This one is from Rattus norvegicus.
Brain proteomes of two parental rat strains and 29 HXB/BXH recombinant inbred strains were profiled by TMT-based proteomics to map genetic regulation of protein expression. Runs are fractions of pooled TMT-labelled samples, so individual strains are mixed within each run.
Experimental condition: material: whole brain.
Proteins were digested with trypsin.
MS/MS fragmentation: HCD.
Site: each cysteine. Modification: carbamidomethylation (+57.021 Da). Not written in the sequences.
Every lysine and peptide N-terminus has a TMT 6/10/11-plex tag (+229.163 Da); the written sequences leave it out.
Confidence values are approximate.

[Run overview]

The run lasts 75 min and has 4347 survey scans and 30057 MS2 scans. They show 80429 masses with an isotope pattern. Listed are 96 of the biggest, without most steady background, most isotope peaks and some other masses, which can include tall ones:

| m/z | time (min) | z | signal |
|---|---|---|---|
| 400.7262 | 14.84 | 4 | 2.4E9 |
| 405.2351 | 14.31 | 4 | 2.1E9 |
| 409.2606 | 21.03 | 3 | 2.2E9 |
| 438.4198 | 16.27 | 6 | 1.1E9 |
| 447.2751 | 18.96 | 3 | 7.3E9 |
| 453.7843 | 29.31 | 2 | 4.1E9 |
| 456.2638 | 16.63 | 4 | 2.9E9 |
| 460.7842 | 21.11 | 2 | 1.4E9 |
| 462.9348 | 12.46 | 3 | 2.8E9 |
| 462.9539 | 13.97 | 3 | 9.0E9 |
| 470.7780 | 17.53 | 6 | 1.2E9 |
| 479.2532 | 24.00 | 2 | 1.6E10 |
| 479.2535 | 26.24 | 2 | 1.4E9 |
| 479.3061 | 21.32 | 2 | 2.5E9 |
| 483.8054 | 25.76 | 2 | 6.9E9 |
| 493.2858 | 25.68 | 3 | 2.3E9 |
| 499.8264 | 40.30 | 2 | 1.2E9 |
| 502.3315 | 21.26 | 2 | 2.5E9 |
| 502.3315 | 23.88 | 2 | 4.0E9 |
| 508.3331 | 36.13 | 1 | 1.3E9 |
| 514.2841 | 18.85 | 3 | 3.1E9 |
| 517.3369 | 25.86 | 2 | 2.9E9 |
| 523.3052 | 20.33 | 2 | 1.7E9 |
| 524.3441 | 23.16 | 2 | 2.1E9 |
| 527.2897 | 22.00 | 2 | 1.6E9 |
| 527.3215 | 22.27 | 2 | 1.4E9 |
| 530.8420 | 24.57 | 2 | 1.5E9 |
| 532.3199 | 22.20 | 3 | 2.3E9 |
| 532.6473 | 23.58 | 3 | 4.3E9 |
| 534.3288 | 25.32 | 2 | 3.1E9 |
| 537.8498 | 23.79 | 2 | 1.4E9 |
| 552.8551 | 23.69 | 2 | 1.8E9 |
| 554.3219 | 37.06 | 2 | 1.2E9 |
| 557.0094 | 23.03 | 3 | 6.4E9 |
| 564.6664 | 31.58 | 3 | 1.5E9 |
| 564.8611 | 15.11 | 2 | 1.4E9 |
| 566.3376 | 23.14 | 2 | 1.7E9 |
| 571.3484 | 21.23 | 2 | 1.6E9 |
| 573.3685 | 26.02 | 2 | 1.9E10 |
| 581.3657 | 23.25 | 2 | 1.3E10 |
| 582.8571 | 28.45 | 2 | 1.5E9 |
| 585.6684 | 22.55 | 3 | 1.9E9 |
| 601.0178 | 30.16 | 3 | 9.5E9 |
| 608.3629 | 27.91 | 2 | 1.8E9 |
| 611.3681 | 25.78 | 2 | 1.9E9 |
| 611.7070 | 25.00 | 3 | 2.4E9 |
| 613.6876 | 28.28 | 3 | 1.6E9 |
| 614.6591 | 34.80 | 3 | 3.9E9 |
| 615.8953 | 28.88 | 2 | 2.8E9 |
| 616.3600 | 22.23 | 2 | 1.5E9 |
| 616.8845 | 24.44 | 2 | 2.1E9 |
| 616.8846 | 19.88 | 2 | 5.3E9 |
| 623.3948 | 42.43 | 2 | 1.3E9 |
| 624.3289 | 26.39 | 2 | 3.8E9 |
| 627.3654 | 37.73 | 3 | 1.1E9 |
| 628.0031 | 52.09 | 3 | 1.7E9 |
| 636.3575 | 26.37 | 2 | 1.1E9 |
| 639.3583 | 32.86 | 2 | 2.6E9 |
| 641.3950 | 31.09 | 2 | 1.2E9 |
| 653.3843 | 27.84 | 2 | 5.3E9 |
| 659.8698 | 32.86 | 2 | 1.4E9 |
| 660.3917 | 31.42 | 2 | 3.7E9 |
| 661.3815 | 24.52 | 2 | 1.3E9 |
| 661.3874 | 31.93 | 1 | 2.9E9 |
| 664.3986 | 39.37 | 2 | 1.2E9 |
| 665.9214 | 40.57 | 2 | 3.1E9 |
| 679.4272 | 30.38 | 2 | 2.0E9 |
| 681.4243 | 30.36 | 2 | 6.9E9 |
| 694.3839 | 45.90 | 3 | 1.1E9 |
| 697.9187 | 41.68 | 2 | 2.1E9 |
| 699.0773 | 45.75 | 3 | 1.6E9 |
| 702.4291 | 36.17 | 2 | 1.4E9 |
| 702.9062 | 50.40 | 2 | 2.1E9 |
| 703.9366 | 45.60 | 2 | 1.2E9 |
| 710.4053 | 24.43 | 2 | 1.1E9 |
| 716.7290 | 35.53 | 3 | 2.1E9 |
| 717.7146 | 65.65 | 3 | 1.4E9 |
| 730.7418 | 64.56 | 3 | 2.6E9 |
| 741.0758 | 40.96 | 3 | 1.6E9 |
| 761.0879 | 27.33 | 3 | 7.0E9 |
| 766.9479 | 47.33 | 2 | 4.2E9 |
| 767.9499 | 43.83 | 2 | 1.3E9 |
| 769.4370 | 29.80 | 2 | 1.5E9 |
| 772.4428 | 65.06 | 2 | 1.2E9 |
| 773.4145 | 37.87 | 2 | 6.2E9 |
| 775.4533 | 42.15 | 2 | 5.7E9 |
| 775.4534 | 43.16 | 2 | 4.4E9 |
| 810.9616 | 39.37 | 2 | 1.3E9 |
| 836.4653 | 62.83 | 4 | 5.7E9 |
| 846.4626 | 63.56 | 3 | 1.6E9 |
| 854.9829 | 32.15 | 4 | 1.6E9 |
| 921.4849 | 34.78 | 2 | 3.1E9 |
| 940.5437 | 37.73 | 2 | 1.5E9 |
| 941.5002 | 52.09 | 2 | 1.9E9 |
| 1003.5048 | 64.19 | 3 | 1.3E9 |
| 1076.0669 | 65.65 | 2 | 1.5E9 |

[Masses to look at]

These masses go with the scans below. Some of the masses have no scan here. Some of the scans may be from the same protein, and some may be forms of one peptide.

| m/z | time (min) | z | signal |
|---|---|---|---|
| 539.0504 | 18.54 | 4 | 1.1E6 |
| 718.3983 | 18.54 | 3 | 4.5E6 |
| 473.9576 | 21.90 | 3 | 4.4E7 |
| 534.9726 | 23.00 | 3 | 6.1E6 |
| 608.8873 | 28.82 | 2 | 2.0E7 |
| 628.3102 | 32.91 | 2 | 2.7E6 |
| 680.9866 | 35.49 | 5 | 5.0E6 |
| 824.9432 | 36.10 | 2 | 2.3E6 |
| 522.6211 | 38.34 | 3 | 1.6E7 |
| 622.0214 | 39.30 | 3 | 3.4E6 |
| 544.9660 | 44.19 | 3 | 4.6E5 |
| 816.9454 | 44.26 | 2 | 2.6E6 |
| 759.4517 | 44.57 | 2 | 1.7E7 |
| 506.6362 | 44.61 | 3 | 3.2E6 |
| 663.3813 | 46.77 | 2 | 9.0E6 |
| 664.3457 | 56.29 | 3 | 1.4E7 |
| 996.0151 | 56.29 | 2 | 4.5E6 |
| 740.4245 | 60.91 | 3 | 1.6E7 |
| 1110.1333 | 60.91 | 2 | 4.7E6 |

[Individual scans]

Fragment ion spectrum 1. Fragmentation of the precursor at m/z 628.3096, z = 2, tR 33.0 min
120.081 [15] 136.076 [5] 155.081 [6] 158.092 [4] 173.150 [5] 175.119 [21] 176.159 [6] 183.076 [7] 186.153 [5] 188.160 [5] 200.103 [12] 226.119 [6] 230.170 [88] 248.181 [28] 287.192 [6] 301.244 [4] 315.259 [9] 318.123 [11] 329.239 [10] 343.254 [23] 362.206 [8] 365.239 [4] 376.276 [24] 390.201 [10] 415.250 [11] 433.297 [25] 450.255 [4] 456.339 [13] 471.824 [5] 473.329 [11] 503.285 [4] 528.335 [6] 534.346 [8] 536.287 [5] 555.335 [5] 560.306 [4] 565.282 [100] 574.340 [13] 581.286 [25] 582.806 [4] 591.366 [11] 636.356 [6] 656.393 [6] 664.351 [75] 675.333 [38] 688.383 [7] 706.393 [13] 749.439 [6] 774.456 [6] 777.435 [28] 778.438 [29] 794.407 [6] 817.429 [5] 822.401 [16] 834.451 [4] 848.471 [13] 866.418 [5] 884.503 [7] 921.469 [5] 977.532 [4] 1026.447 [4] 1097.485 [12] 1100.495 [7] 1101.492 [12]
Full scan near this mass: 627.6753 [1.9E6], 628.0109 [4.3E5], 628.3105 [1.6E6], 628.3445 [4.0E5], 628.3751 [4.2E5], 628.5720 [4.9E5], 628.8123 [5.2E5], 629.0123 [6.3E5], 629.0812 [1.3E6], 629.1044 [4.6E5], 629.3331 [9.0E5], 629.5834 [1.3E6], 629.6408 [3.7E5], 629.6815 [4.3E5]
ID: CLGDFVCR (99%)
Protein: Cyclin-dependent kinase 5 regulatory subunit 2 (Cdk5r2, F1M491)
Labelled peaks: 120.081 (immonium F), 158.092 (y1-NH3+), 175.119 (y1+), 230.170 (tag ion), 318.123 (y2-NH3+), 362.206 (a1+), 390.201 (b1+), 503.285 (b2+), 560.306 (b3+), 581.286 (y4+), 675.333 (b4+), 794.407 (a5+), 822.401 (b5+), 866.418 (y7+), 921.469 (b6+)

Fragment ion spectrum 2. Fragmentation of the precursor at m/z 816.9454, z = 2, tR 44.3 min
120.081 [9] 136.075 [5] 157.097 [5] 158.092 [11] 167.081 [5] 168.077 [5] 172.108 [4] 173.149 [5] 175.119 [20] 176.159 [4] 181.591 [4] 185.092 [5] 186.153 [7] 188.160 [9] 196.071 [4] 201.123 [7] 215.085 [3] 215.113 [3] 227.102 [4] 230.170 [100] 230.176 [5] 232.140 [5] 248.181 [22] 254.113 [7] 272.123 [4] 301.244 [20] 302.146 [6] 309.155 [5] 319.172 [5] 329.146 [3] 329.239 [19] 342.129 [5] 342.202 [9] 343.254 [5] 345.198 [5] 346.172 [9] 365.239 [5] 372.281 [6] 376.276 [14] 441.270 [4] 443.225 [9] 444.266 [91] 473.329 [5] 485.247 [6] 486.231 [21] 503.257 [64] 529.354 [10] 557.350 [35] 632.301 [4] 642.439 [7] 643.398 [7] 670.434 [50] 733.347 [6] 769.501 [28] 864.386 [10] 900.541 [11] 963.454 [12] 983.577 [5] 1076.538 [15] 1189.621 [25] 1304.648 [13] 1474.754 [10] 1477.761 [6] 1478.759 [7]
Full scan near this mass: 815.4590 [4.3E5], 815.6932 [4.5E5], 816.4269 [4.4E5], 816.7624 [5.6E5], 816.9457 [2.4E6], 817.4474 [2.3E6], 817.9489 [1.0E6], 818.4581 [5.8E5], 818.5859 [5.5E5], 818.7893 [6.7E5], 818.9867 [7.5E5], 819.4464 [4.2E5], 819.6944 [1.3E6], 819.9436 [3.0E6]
ID: VDILVMTEPSSGR (99%)
Protein: Membrane-associated phosphatidylinositol transfer protein 3 (Pitpnm3, M0RDK4)
Labelled peaks: 157.097 (PS-CO internal), 158.092 (y1-NH3+), 167.081 (PS-H2O internal), 175.119 (y1+), 185.092 (PS internal), 215.113 (y2-NH3+), 227.102 (EP internal), 230.170 (tag ion), 232.140 (y2+), 254.113 (PSS-H2O internal), 272.123 (PSS internal), 301.244 (a1+), 302.146 (y3-NH3+), 319.172 (y3+), 329.146 (PSSG internal), 329.239 (b1+), 342.202 (DIL internal), 441.270 (DILV internal), 444.266 (b2+), 485.247 (y5-H2O+), 486.231 (y5-NH3+), 503.257 (y5+), 529.354 (a3+), 557.350 (b3+), 632.301 (y6+), 642.439 (a4+), 670.434 (b4+), 733.347 (y7+), 769.501 (b5+), 864.386 (y8+), 900.541 (b6+), 963.454 (y9+), 983.577 (b7-H2O+), 1076.538 (y10+), 1189.621 (y11+), 1304.648 (y12+)

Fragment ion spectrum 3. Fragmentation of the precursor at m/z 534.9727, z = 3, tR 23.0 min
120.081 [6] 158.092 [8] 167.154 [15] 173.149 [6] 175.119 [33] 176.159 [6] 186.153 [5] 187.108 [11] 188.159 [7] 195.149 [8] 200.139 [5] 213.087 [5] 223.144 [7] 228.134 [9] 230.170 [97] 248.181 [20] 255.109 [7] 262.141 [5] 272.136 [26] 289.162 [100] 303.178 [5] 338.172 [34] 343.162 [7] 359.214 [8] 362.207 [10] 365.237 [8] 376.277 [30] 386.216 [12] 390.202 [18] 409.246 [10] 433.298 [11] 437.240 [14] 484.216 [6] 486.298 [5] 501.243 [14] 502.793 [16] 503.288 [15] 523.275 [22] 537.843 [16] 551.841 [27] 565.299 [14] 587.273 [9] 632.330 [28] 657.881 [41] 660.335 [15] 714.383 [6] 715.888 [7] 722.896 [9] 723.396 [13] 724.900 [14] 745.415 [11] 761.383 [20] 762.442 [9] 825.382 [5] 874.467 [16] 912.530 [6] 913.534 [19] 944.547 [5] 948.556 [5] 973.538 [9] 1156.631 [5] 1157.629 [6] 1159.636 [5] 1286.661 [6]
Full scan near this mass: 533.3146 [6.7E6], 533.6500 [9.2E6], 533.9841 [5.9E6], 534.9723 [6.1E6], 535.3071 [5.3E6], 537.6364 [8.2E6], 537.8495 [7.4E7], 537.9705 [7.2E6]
ID: CLELKPDNR (99%)
Protein: Peroxisomal targeting signal 1 receptor (Pex5, Q2M2R8)
Labelled peaks: 158.092 (y1-NH3+), 175.119 (y1+), 230.170 (tag ion), 272.136 (y2-NH3+), 289.162 (y2+), 362.207 (a1+), 390.202 (b1+), 484.216 (y4-NH3+), 486.298 (y6++), 501.243 (y4+), 503.288 (b2+), 551.841 (b5++), 632.330 (b3+), 657.881 (b7++), 745.415 (b4+)

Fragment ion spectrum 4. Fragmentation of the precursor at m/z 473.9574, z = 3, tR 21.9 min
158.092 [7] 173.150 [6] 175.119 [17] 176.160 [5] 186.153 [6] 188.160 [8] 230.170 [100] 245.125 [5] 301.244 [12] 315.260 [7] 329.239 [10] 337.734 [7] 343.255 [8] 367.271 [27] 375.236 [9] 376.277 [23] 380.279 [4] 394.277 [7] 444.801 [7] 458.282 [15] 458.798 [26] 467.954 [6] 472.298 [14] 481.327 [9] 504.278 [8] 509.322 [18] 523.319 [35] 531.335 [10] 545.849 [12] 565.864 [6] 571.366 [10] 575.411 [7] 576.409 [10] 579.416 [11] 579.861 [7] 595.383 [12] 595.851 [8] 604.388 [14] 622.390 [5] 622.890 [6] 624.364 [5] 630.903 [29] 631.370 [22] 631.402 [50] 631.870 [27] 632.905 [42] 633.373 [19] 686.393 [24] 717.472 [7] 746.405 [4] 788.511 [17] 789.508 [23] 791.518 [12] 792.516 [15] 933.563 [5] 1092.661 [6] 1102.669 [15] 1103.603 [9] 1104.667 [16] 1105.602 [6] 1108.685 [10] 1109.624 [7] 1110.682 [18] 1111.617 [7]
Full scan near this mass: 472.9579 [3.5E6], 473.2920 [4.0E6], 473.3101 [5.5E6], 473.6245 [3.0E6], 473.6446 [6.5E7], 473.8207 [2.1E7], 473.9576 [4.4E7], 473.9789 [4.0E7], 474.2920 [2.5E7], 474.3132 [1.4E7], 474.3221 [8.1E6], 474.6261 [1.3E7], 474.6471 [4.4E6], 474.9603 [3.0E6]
ID: SKLEELSR (99%)
Protein: Ras-specific guanine nucleotide-releasing factor 1 (Rasgrf1, P28818) (or a close relative)
Labelled peaks: 158.092 (y1-NH3+), 175.119 (y1+), 230.170 (tag ion), 245.125 (y2-NH3+), 337.734 (b2++), 375.236 (y3+), 394.277 (b3++), 458.798 (b4++), 467.954 (p-H2O+++), 504.278 (y4+), 523.319 (b5++), 579.861 (b6++), 746.405 (y6+)

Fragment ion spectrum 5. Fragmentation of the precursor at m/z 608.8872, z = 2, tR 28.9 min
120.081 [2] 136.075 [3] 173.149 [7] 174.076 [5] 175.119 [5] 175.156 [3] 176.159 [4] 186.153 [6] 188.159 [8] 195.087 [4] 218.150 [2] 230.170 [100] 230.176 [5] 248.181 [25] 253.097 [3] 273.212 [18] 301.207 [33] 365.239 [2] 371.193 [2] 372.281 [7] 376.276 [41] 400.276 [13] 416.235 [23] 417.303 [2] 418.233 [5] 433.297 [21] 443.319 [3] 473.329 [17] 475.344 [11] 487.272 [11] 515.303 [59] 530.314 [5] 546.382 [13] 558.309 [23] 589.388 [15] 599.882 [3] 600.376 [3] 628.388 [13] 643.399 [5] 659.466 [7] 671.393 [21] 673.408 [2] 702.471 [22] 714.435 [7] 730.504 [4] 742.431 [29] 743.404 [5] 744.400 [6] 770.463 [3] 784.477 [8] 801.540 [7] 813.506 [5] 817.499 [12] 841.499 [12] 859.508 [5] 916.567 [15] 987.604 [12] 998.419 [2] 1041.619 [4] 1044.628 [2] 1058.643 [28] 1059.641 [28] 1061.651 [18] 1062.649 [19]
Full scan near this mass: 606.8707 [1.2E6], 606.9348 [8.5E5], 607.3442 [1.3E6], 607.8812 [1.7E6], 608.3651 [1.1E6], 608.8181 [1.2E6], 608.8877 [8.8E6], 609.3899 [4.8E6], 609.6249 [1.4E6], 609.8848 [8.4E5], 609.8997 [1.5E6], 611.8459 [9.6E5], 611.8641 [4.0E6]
ID: ADAALIGK (99%)
Protein: Protein TANC1 (Tanc1, Q6F6B3)
Labelled peaks: 230.170 (tag ion), 273.212 (a1+), 301.207 (b1+), 371.193 (DAAL internal), 376.276 (y1+), 416.235 (b2+), 433.297 (y2+), 487.272 (b3+), 530.314 (a4+), 546.382 (y3+), 558.309 (b4+), 599.882 (p-H2O++), 600.376 (p-NH3++), 643.399 (a5+), 659.466 (y4+), 671.393 (b5+), 730.504 (y5+), 784.477 (b6+), 801.540 (y6+), 813.506 (a7+), 841.499 (b7+), 916.567 (y7+)

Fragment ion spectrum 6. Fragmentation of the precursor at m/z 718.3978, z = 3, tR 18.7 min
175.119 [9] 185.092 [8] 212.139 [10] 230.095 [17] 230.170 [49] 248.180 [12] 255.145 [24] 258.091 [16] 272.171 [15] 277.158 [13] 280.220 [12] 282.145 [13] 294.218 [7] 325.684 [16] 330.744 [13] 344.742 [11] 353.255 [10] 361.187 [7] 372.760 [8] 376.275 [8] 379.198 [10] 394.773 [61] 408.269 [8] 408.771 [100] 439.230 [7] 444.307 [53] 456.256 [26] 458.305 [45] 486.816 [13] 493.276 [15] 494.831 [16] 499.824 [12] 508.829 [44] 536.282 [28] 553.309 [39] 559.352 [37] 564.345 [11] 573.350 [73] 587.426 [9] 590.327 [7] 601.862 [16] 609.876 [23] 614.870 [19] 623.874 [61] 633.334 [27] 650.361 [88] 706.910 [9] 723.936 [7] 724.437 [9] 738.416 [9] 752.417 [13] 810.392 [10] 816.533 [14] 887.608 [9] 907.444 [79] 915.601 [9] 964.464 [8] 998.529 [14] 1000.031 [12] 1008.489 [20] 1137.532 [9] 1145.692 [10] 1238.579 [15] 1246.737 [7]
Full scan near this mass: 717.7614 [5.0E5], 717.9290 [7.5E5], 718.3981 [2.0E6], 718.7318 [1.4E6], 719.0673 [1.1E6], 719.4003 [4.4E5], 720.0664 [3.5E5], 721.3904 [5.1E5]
ID: KTQVTETPCPPPSPR (99%)
Protein: Kelch domain containing 4 (Klhdc4, D3ZU48)
Labelled peaks: 175.119 (y1+), 185.092 (PS internal), 230.095 (PC-CO internal), 230.170 (tag ion), 255.145 (y2-NH3+), 258.091 (PC internal), 272.171 (y2+), 277.158 (y5++), 282.145 (PPS internal), 294.218 (b1++), 325.684 (y6++), 344.742 (b2++), 379.198 (PPPS internal), 408.771 (b3++), 439.230 (y4-NH3+), 456.256 (y4+), 458.305 (b4++), 499.824 (b5-H2O++), 508.829 (b5++), 536.282 (y5-NH3+), 553.309 (y5+), 564.345 (b6-H2O++), 573.350 (b6++), 587.426 (b1+), 614.870 (b7-H2O++), 623.874 (b7++), 633.334 (y6-NH3+), 650.361 (y6+), 752.417 (b9++), 810.392 (y7+), 816.533 (b3+), 887.608 (a4+), 907.444 (y8+), 915.601 (b4+), 1008.489 (y9+), 1137.532 (y10+), 1145.692 (b6+), 1238.579 (y11+), 1246.737 (b7+)

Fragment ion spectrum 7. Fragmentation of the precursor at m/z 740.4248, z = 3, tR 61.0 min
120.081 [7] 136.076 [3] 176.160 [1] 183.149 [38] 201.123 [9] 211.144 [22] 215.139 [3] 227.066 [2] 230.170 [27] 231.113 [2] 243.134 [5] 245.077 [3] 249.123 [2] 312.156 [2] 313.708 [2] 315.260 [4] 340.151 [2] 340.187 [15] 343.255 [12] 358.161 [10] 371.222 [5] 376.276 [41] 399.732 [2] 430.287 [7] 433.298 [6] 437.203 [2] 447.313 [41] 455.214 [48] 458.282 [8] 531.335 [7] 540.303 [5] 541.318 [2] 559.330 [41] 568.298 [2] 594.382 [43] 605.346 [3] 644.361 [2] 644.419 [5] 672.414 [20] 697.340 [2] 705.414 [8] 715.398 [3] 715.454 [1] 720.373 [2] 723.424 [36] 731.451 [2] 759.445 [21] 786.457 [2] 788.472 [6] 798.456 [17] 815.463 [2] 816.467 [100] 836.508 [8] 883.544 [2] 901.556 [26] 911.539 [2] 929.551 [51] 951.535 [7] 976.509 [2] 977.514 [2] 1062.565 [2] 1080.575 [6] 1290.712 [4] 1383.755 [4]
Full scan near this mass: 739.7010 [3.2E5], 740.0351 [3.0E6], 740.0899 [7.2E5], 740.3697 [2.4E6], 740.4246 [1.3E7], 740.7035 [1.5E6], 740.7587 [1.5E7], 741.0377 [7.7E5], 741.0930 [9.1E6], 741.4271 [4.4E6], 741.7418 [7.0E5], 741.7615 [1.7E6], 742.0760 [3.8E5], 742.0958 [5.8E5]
ID: LSEISGIPLEDIEFAK (99%)
Protein: Ubiquitin carboxyl-terminal hydrolase 47 (Usp47, A0A8I6A571)
Labelled peaks: 120.081 (immonium F), 183.149 (IP-CO internal), 201.123 (IS internal), 211.144 (IP internal), 215.139 (EI-CO internal), 227.066 (ED-H2O internal), 230.170 (tag ion), 243.134 (EI internal), 245.077 (ED internal), 315.260 (a1+), 340.151 (LED-H2O internal), 340.187 (PLE internal), 343.255 (b1+), 358.161 (LED internal), 376.276 (y1+), 430.287 (b2+), 447.313 (y2+), 455.214 (PLED internal), 531.335 (a3+), 541.318 (b3-H2O+), 559.330 (b3+), 568.298 (PLEDI internal), 594.382 (y3+), 644.419 (a4+), 672.414 (b4+), 697.340 (PLEDIE internal), 705.414 (y4-H2O+), 723.424 (y4+), 731.451 (a5+), 759.445 (b5+), 788.472 (a6+), 798.456 (b6-H2O+), 816.467 (b6+), 836.508 (y5+), 901.556 (a7+), 911.539 (b7-H2O+), 929.551 (b7+), 951.535 (y6+), 1062.565 (y7-H2O+), 1080.575 (y7+), 1290.712 (y9+), 1383.755 (b11+)

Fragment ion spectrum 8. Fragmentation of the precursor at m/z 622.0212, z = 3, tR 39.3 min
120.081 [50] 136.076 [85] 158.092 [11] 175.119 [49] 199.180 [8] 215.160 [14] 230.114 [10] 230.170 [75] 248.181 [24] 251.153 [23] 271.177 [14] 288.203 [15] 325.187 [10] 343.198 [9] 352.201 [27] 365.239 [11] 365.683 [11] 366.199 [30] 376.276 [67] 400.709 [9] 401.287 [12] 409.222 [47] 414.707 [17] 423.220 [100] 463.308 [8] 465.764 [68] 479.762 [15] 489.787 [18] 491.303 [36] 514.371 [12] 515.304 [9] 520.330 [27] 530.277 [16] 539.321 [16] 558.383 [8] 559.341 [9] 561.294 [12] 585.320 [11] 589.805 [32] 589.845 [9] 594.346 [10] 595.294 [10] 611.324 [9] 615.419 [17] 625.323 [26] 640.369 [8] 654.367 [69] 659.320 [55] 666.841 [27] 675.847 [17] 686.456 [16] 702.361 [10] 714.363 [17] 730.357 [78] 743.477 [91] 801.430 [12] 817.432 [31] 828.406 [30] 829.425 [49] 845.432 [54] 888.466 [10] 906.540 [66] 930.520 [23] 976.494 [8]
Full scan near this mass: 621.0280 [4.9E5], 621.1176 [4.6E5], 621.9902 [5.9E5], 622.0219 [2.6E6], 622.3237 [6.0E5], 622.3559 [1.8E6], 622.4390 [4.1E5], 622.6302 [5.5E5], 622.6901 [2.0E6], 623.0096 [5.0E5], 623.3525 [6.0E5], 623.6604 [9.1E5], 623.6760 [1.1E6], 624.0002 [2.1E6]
ID: RDTENIYGATLLLR (99%)
Protein: Zinc finger ZZ-type and EF-hand domain containing 1 (Zzef1, D3ZG78)
Labelled peaks: 136.076 (immonium Y), 158.092 (y1-NH3+), 175.119 (y1+), 230.114 (GAT internal), 230.170 (tag ion), 251.153 (b2++), 271.177 (y2-NH3+), 288.203 (y2+), 343.198 (GATL internal), 366.199 (b4++), 401.287 (y3+), 414.707 (b5-NH3++), 423.220 (b5++), 479.762 (b6++), 514.371 (y4+), 561.294 (b7++), 585.320 (b3-NH3+), 589.805 (b8++), 615.419 (y5+), 625.323 (b9++), 666.841 (b10-H2O++), 675.847 (b10++), 686.456 (y6+), 714.363 (b4-NH3+), 743.477 (y7+), 828.406 (b5-NH3+), 845.432 (b5+), 906.540 (y8+)
Probably co-isolated: DGQEAVFAYYDK (3+), giving 376.276 (y1+), 491.303 (y2+), 530.277 (b3+), 654.367 (y3+), 659.320 (b4+), 730.357 (b5+), 817.432 (y4+), 829.425 (b6+), 888.466 (y5+), 976.494 (b7+)

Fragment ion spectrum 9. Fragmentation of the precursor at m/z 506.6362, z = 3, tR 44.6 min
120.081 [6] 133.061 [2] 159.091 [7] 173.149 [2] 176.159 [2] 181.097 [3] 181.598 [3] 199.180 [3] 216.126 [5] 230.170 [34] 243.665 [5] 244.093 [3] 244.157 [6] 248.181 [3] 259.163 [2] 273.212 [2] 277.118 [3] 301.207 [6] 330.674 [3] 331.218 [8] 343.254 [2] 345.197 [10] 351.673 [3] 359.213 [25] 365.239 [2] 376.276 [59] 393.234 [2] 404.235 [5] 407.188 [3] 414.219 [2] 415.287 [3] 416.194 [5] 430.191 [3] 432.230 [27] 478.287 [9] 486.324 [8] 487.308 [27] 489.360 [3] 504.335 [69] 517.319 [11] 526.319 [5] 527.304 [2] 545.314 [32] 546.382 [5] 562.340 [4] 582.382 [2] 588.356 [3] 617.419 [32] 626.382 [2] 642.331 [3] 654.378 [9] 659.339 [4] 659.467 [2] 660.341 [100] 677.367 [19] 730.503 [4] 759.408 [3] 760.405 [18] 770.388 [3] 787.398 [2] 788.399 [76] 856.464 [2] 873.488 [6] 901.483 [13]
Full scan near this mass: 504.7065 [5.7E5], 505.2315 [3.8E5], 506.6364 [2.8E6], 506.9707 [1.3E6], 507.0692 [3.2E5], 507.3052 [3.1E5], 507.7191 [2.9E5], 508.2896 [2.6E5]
ID: DSLDQLLQK (99%)
Protein: Zinc finger ZZ-type and EF-hand domain containing 1 (Zzef1, D3ZG78)
Labelled peaks: 230.170 (tag ion), 244.093 (DQ internal), 244.157 (y2-NH3++), 345.197 (b1+), 376.276 (y1+), 404.235 (a2+), 414.219 (b2-H2O+), 432.230 (b2+), 486.324 (y2-H2O+), 487.308 (y2-NH3+), 504.335 (y2+), 517.319 (a3+), 527.304 (b3-H2O+), 545.314 (b3+), 617.419 (y3+), 642.331 (b4-H2O+), 660.341 (b4+), 730.503 (y4+), 760.405 (a5+), 770.388 (b5-H2O+), 788.399 (b5+), 873.488 (a6+), 901.483 (b6+)

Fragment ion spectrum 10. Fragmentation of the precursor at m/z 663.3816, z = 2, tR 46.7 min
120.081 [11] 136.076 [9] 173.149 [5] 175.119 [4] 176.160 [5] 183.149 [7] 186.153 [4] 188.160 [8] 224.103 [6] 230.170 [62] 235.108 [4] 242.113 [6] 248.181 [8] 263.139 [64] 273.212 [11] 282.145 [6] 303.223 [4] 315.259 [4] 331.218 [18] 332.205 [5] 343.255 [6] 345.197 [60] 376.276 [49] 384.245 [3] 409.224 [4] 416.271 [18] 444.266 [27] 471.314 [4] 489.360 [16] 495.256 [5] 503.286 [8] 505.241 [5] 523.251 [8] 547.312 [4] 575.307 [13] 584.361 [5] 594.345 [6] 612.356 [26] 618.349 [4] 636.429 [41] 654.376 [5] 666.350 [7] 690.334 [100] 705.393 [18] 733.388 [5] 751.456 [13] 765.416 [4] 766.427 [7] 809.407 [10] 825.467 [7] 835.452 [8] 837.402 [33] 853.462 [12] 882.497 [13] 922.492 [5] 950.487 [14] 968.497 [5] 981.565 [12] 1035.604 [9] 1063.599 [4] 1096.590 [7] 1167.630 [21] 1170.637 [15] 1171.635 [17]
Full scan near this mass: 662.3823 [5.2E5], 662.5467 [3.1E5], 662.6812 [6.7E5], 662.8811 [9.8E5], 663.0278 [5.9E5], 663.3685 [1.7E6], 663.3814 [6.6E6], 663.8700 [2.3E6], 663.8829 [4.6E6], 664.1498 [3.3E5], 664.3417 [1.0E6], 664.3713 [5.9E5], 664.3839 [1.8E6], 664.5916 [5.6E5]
ID: DVMDFIK (99%)
Protein: Zinc finger ZZ-type and EF-hand domain containing 1 (Zzef1, D3ZG78)
Labelled peaks: 120.081 (immonium F), 230.170 (tag ion), 345.197 (b1+), 376.276 (y1+), 416.271 (a2+), 444.266 (b2+), 489.360 (y2+), 547.312 (a3+), 575.307 (b3+), 636.429 (y3+), 654.376 (p-H2O++), 690.334 (b4+), 751.456 (y4+), 809.407 (a5+), 837.402 (b5+), 882.497 (y5+), 922.492 (a6+), 950.487 (b6+), 981.565 (y6+)

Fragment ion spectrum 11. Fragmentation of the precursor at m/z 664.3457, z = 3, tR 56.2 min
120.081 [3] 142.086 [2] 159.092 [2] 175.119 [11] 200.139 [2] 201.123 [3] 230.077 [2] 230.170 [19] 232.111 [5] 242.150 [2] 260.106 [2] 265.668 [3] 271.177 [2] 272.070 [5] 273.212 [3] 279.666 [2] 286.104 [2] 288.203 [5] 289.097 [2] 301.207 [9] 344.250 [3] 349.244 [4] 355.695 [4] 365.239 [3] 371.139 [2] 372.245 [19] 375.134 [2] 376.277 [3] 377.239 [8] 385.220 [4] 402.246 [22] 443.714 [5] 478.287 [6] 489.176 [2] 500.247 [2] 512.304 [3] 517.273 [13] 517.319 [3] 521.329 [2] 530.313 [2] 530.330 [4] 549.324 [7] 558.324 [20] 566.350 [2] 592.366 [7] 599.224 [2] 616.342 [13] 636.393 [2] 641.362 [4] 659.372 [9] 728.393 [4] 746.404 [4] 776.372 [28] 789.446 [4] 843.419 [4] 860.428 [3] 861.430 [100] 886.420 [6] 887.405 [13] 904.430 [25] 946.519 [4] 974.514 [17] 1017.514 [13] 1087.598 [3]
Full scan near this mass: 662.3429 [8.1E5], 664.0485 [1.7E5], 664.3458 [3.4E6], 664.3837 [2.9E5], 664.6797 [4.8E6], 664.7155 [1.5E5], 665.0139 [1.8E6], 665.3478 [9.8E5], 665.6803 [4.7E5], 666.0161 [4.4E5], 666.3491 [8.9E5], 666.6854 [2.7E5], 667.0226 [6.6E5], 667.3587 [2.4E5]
ID: AAWTSDIIQCVDNIR (99%)
Protein: Ras-specific guanine nucleotide-releasing factor 1 (Rasgrf1, P28818)
Labelled peaks: 159.092 (immonium W), 175.119 (y1+), 230.077 (DN internal), 230.170 (tag ion), 232.111 (CV-CO internal), 242.150 (IQ internal), 260.106 (CV internal), 271.177 (y2-NH3+), 273.212 (a1+), 288.203 (y2+), 289.097 (QC internal), 301.207 (b1+), 344.250 (a2+), 372.245 (b2+), 375.134 (CVD internal), 385.220 (y3-NH3+), 402.246 (y3+), 443.714 (y7-H2O++), 489.176 (CVDN internal), 500.247 (y4-NH3+), 517.273 (y4+), 530.330 (a3+), 558.324 (b3+), 616.342 (y5+), 641.362 (b4-H2O+), 659.372 (b4+), 728.393 (b5-H2O+), 746.404 (b5+), 776.372 (y6+), 843.419 (b6-H2O+), 861.430 (b6+), 886.420 (y7-H2O+), 887.405 (y7-NH3+), 904.430 (y7+), 946.519 (a7+), 974.514 (b7+), 1017.514 (y8+), 1087.598 (b8+)

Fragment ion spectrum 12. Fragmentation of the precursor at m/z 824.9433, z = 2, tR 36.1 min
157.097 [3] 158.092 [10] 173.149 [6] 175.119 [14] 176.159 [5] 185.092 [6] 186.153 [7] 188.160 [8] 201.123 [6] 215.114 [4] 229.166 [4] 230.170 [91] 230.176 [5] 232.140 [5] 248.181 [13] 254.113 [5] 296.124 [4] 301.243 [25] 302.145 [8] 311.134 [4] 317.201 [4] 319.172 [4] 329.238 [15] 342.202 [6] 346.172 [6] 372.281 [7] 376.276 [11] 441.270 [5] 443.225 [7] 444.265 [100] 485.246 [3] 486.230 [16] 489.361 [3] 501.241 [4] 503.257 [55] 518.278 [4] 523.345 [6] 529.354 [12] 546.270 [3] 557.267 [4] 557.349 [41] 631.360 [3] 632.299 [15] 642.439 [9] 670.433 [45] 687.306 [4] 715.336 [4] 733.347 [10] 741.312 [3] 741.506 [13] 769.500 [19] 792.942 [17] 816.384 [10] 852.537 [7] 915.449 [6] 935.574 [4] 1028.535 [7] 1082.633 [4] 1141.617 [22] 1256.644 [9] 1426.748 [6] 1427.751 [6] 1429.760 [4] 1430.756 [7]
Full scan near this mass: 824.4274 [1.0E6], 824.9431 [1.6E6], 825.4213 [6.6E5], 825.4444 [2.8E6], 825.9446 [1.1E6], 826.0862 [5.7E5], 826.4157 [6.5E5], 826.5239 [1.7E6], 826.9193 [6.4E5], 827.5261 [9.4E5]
Relative to scan 2, the neutral mass is about 16.00 Da heavier. Shared peaks include that scan's b4+, b5+, y1+, y2+, y3+, y5+, y6+ and y7+.
ID: VDILVM(+15.99)TEPSSGR (99%)
Protein: Membrane-associated phosphatidylinositol transfer protein 3 (Pitpnm3, M0RDK4)
Labelled peaks: 157.097 (PS-CO internal), 158.092 (y1-NH3+), 175.119 (y1+), 185.092 (PS internal), 215.114 (y2-NH3+), 230.170 (tag ion), 232.140 (y2+), 301.243 (a1+), 302.145 (y3-NH3+), 319.172 (y3+), 329.238 (b1+), 342.202 (DIL internal), 441.270 (DILV internal), 444.265 (b2+), 485.246 (y5-H2O+), 486.230 (y5-NH3+), 503.257 (y5+), 529.354 (a3+), 557.349 (b3+), 632.299 (y6+), 642.439 (a4+), 670.433 (b4+), 715.336 (y7-H2O+), 733.347 (y7+), 741.506 (a5+), 769.500 (b5+), 792.942 (p-CH4SO++), 816.384 (y8-CH4SO+), 852.537 (b6-CH4SO+), 915.449 (y9-CH4SO+), 1028.535 (y10-CH4SO+), 1082.633 (b8-CH4SO+), 1141.617 (y11-CH4SO+), 1256.644 (y12-CH4SO+)

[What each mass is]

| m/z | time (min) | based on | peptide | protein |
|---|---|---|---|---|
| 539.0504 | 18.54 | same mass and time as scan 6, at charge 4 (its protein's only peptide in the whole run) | KTQVTETPCPPPSPR | Klhdc4 (rests on one peptide) |
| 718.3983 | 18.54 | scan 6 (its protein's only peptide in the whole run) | KTQVTETPCPPPSPR | Klhdc4 (rests on one peptide) |
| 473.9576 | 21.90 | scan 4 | SKLEELSR | Rasgrf1 (or a close relative) |
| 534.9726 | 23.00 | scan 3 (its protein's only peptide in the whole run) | CLELKPDNR | Pex5 (rests on one peptide) |
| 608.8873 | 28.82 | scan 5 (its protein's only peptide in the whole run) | ADAALIGK | Tanc1 (rests on one peptide) |
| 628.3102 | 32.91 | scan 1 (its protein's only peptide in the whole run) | CLGDFVCR | Cdk5r2 (rests on one peptide) |
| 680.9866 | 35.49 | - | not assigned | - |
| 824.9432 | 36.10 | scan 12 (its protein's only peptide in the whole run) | VDILVM(+15.99)TEPSSGR | Pitpnm3 (rests on one peptide) |
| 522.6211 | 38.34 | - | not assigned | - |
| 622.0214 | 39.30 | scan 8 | RDTENIYGATLLLR | Zzef1 |
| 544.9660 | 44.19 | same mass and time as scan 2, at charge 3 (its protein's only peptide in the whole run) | VDILVMTEPSSGR | Pitpnm3 (rests on one peptide) |
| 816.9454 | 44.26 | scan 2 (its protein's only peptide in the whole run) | VDILVMTEPSSGR | Pitpnm3 (rests on one peptide) |
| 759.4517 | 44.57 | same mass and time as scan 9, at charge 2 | DSLDQLLQK | Zzef1 |
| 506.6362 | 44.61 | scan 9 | DSLDQLLQK | Zzef1 |
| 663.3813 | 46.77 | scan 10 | DVMDFIK | Zzef1 |
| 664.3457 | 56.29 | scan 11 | AAWTSDIIQCVDNIR | Rasgrf1 |
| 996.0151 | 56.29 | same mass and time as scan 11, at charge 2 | AAWTSDIIQCVDNIR | Rasgrf1 |
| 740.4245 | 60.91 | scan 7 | LSEISGIPLEDIEFAK | Usp47 |
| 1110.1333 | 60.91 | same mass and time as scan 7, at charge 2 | LSEISGIPLEDIEFAK | Usp47 |

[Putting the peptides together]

- Scans 4 and 11: 2 peptides of Ras-specific guanine nucleotide-releasing factor 1 (Rasgrf1, P28818). These scans cover residues 414-421 and 571-585 of its 1244 residues. 1 of the peptides could also come from a close relative.
- Scans 8, 9 and 10: 3 peptides of Zinc finger ZZ-type and EF-hand domain containing 1 (Zzef1, D3ZG78). These scans cover residues 221-229, 721-734 and 1557-1563 of its 2965 residues.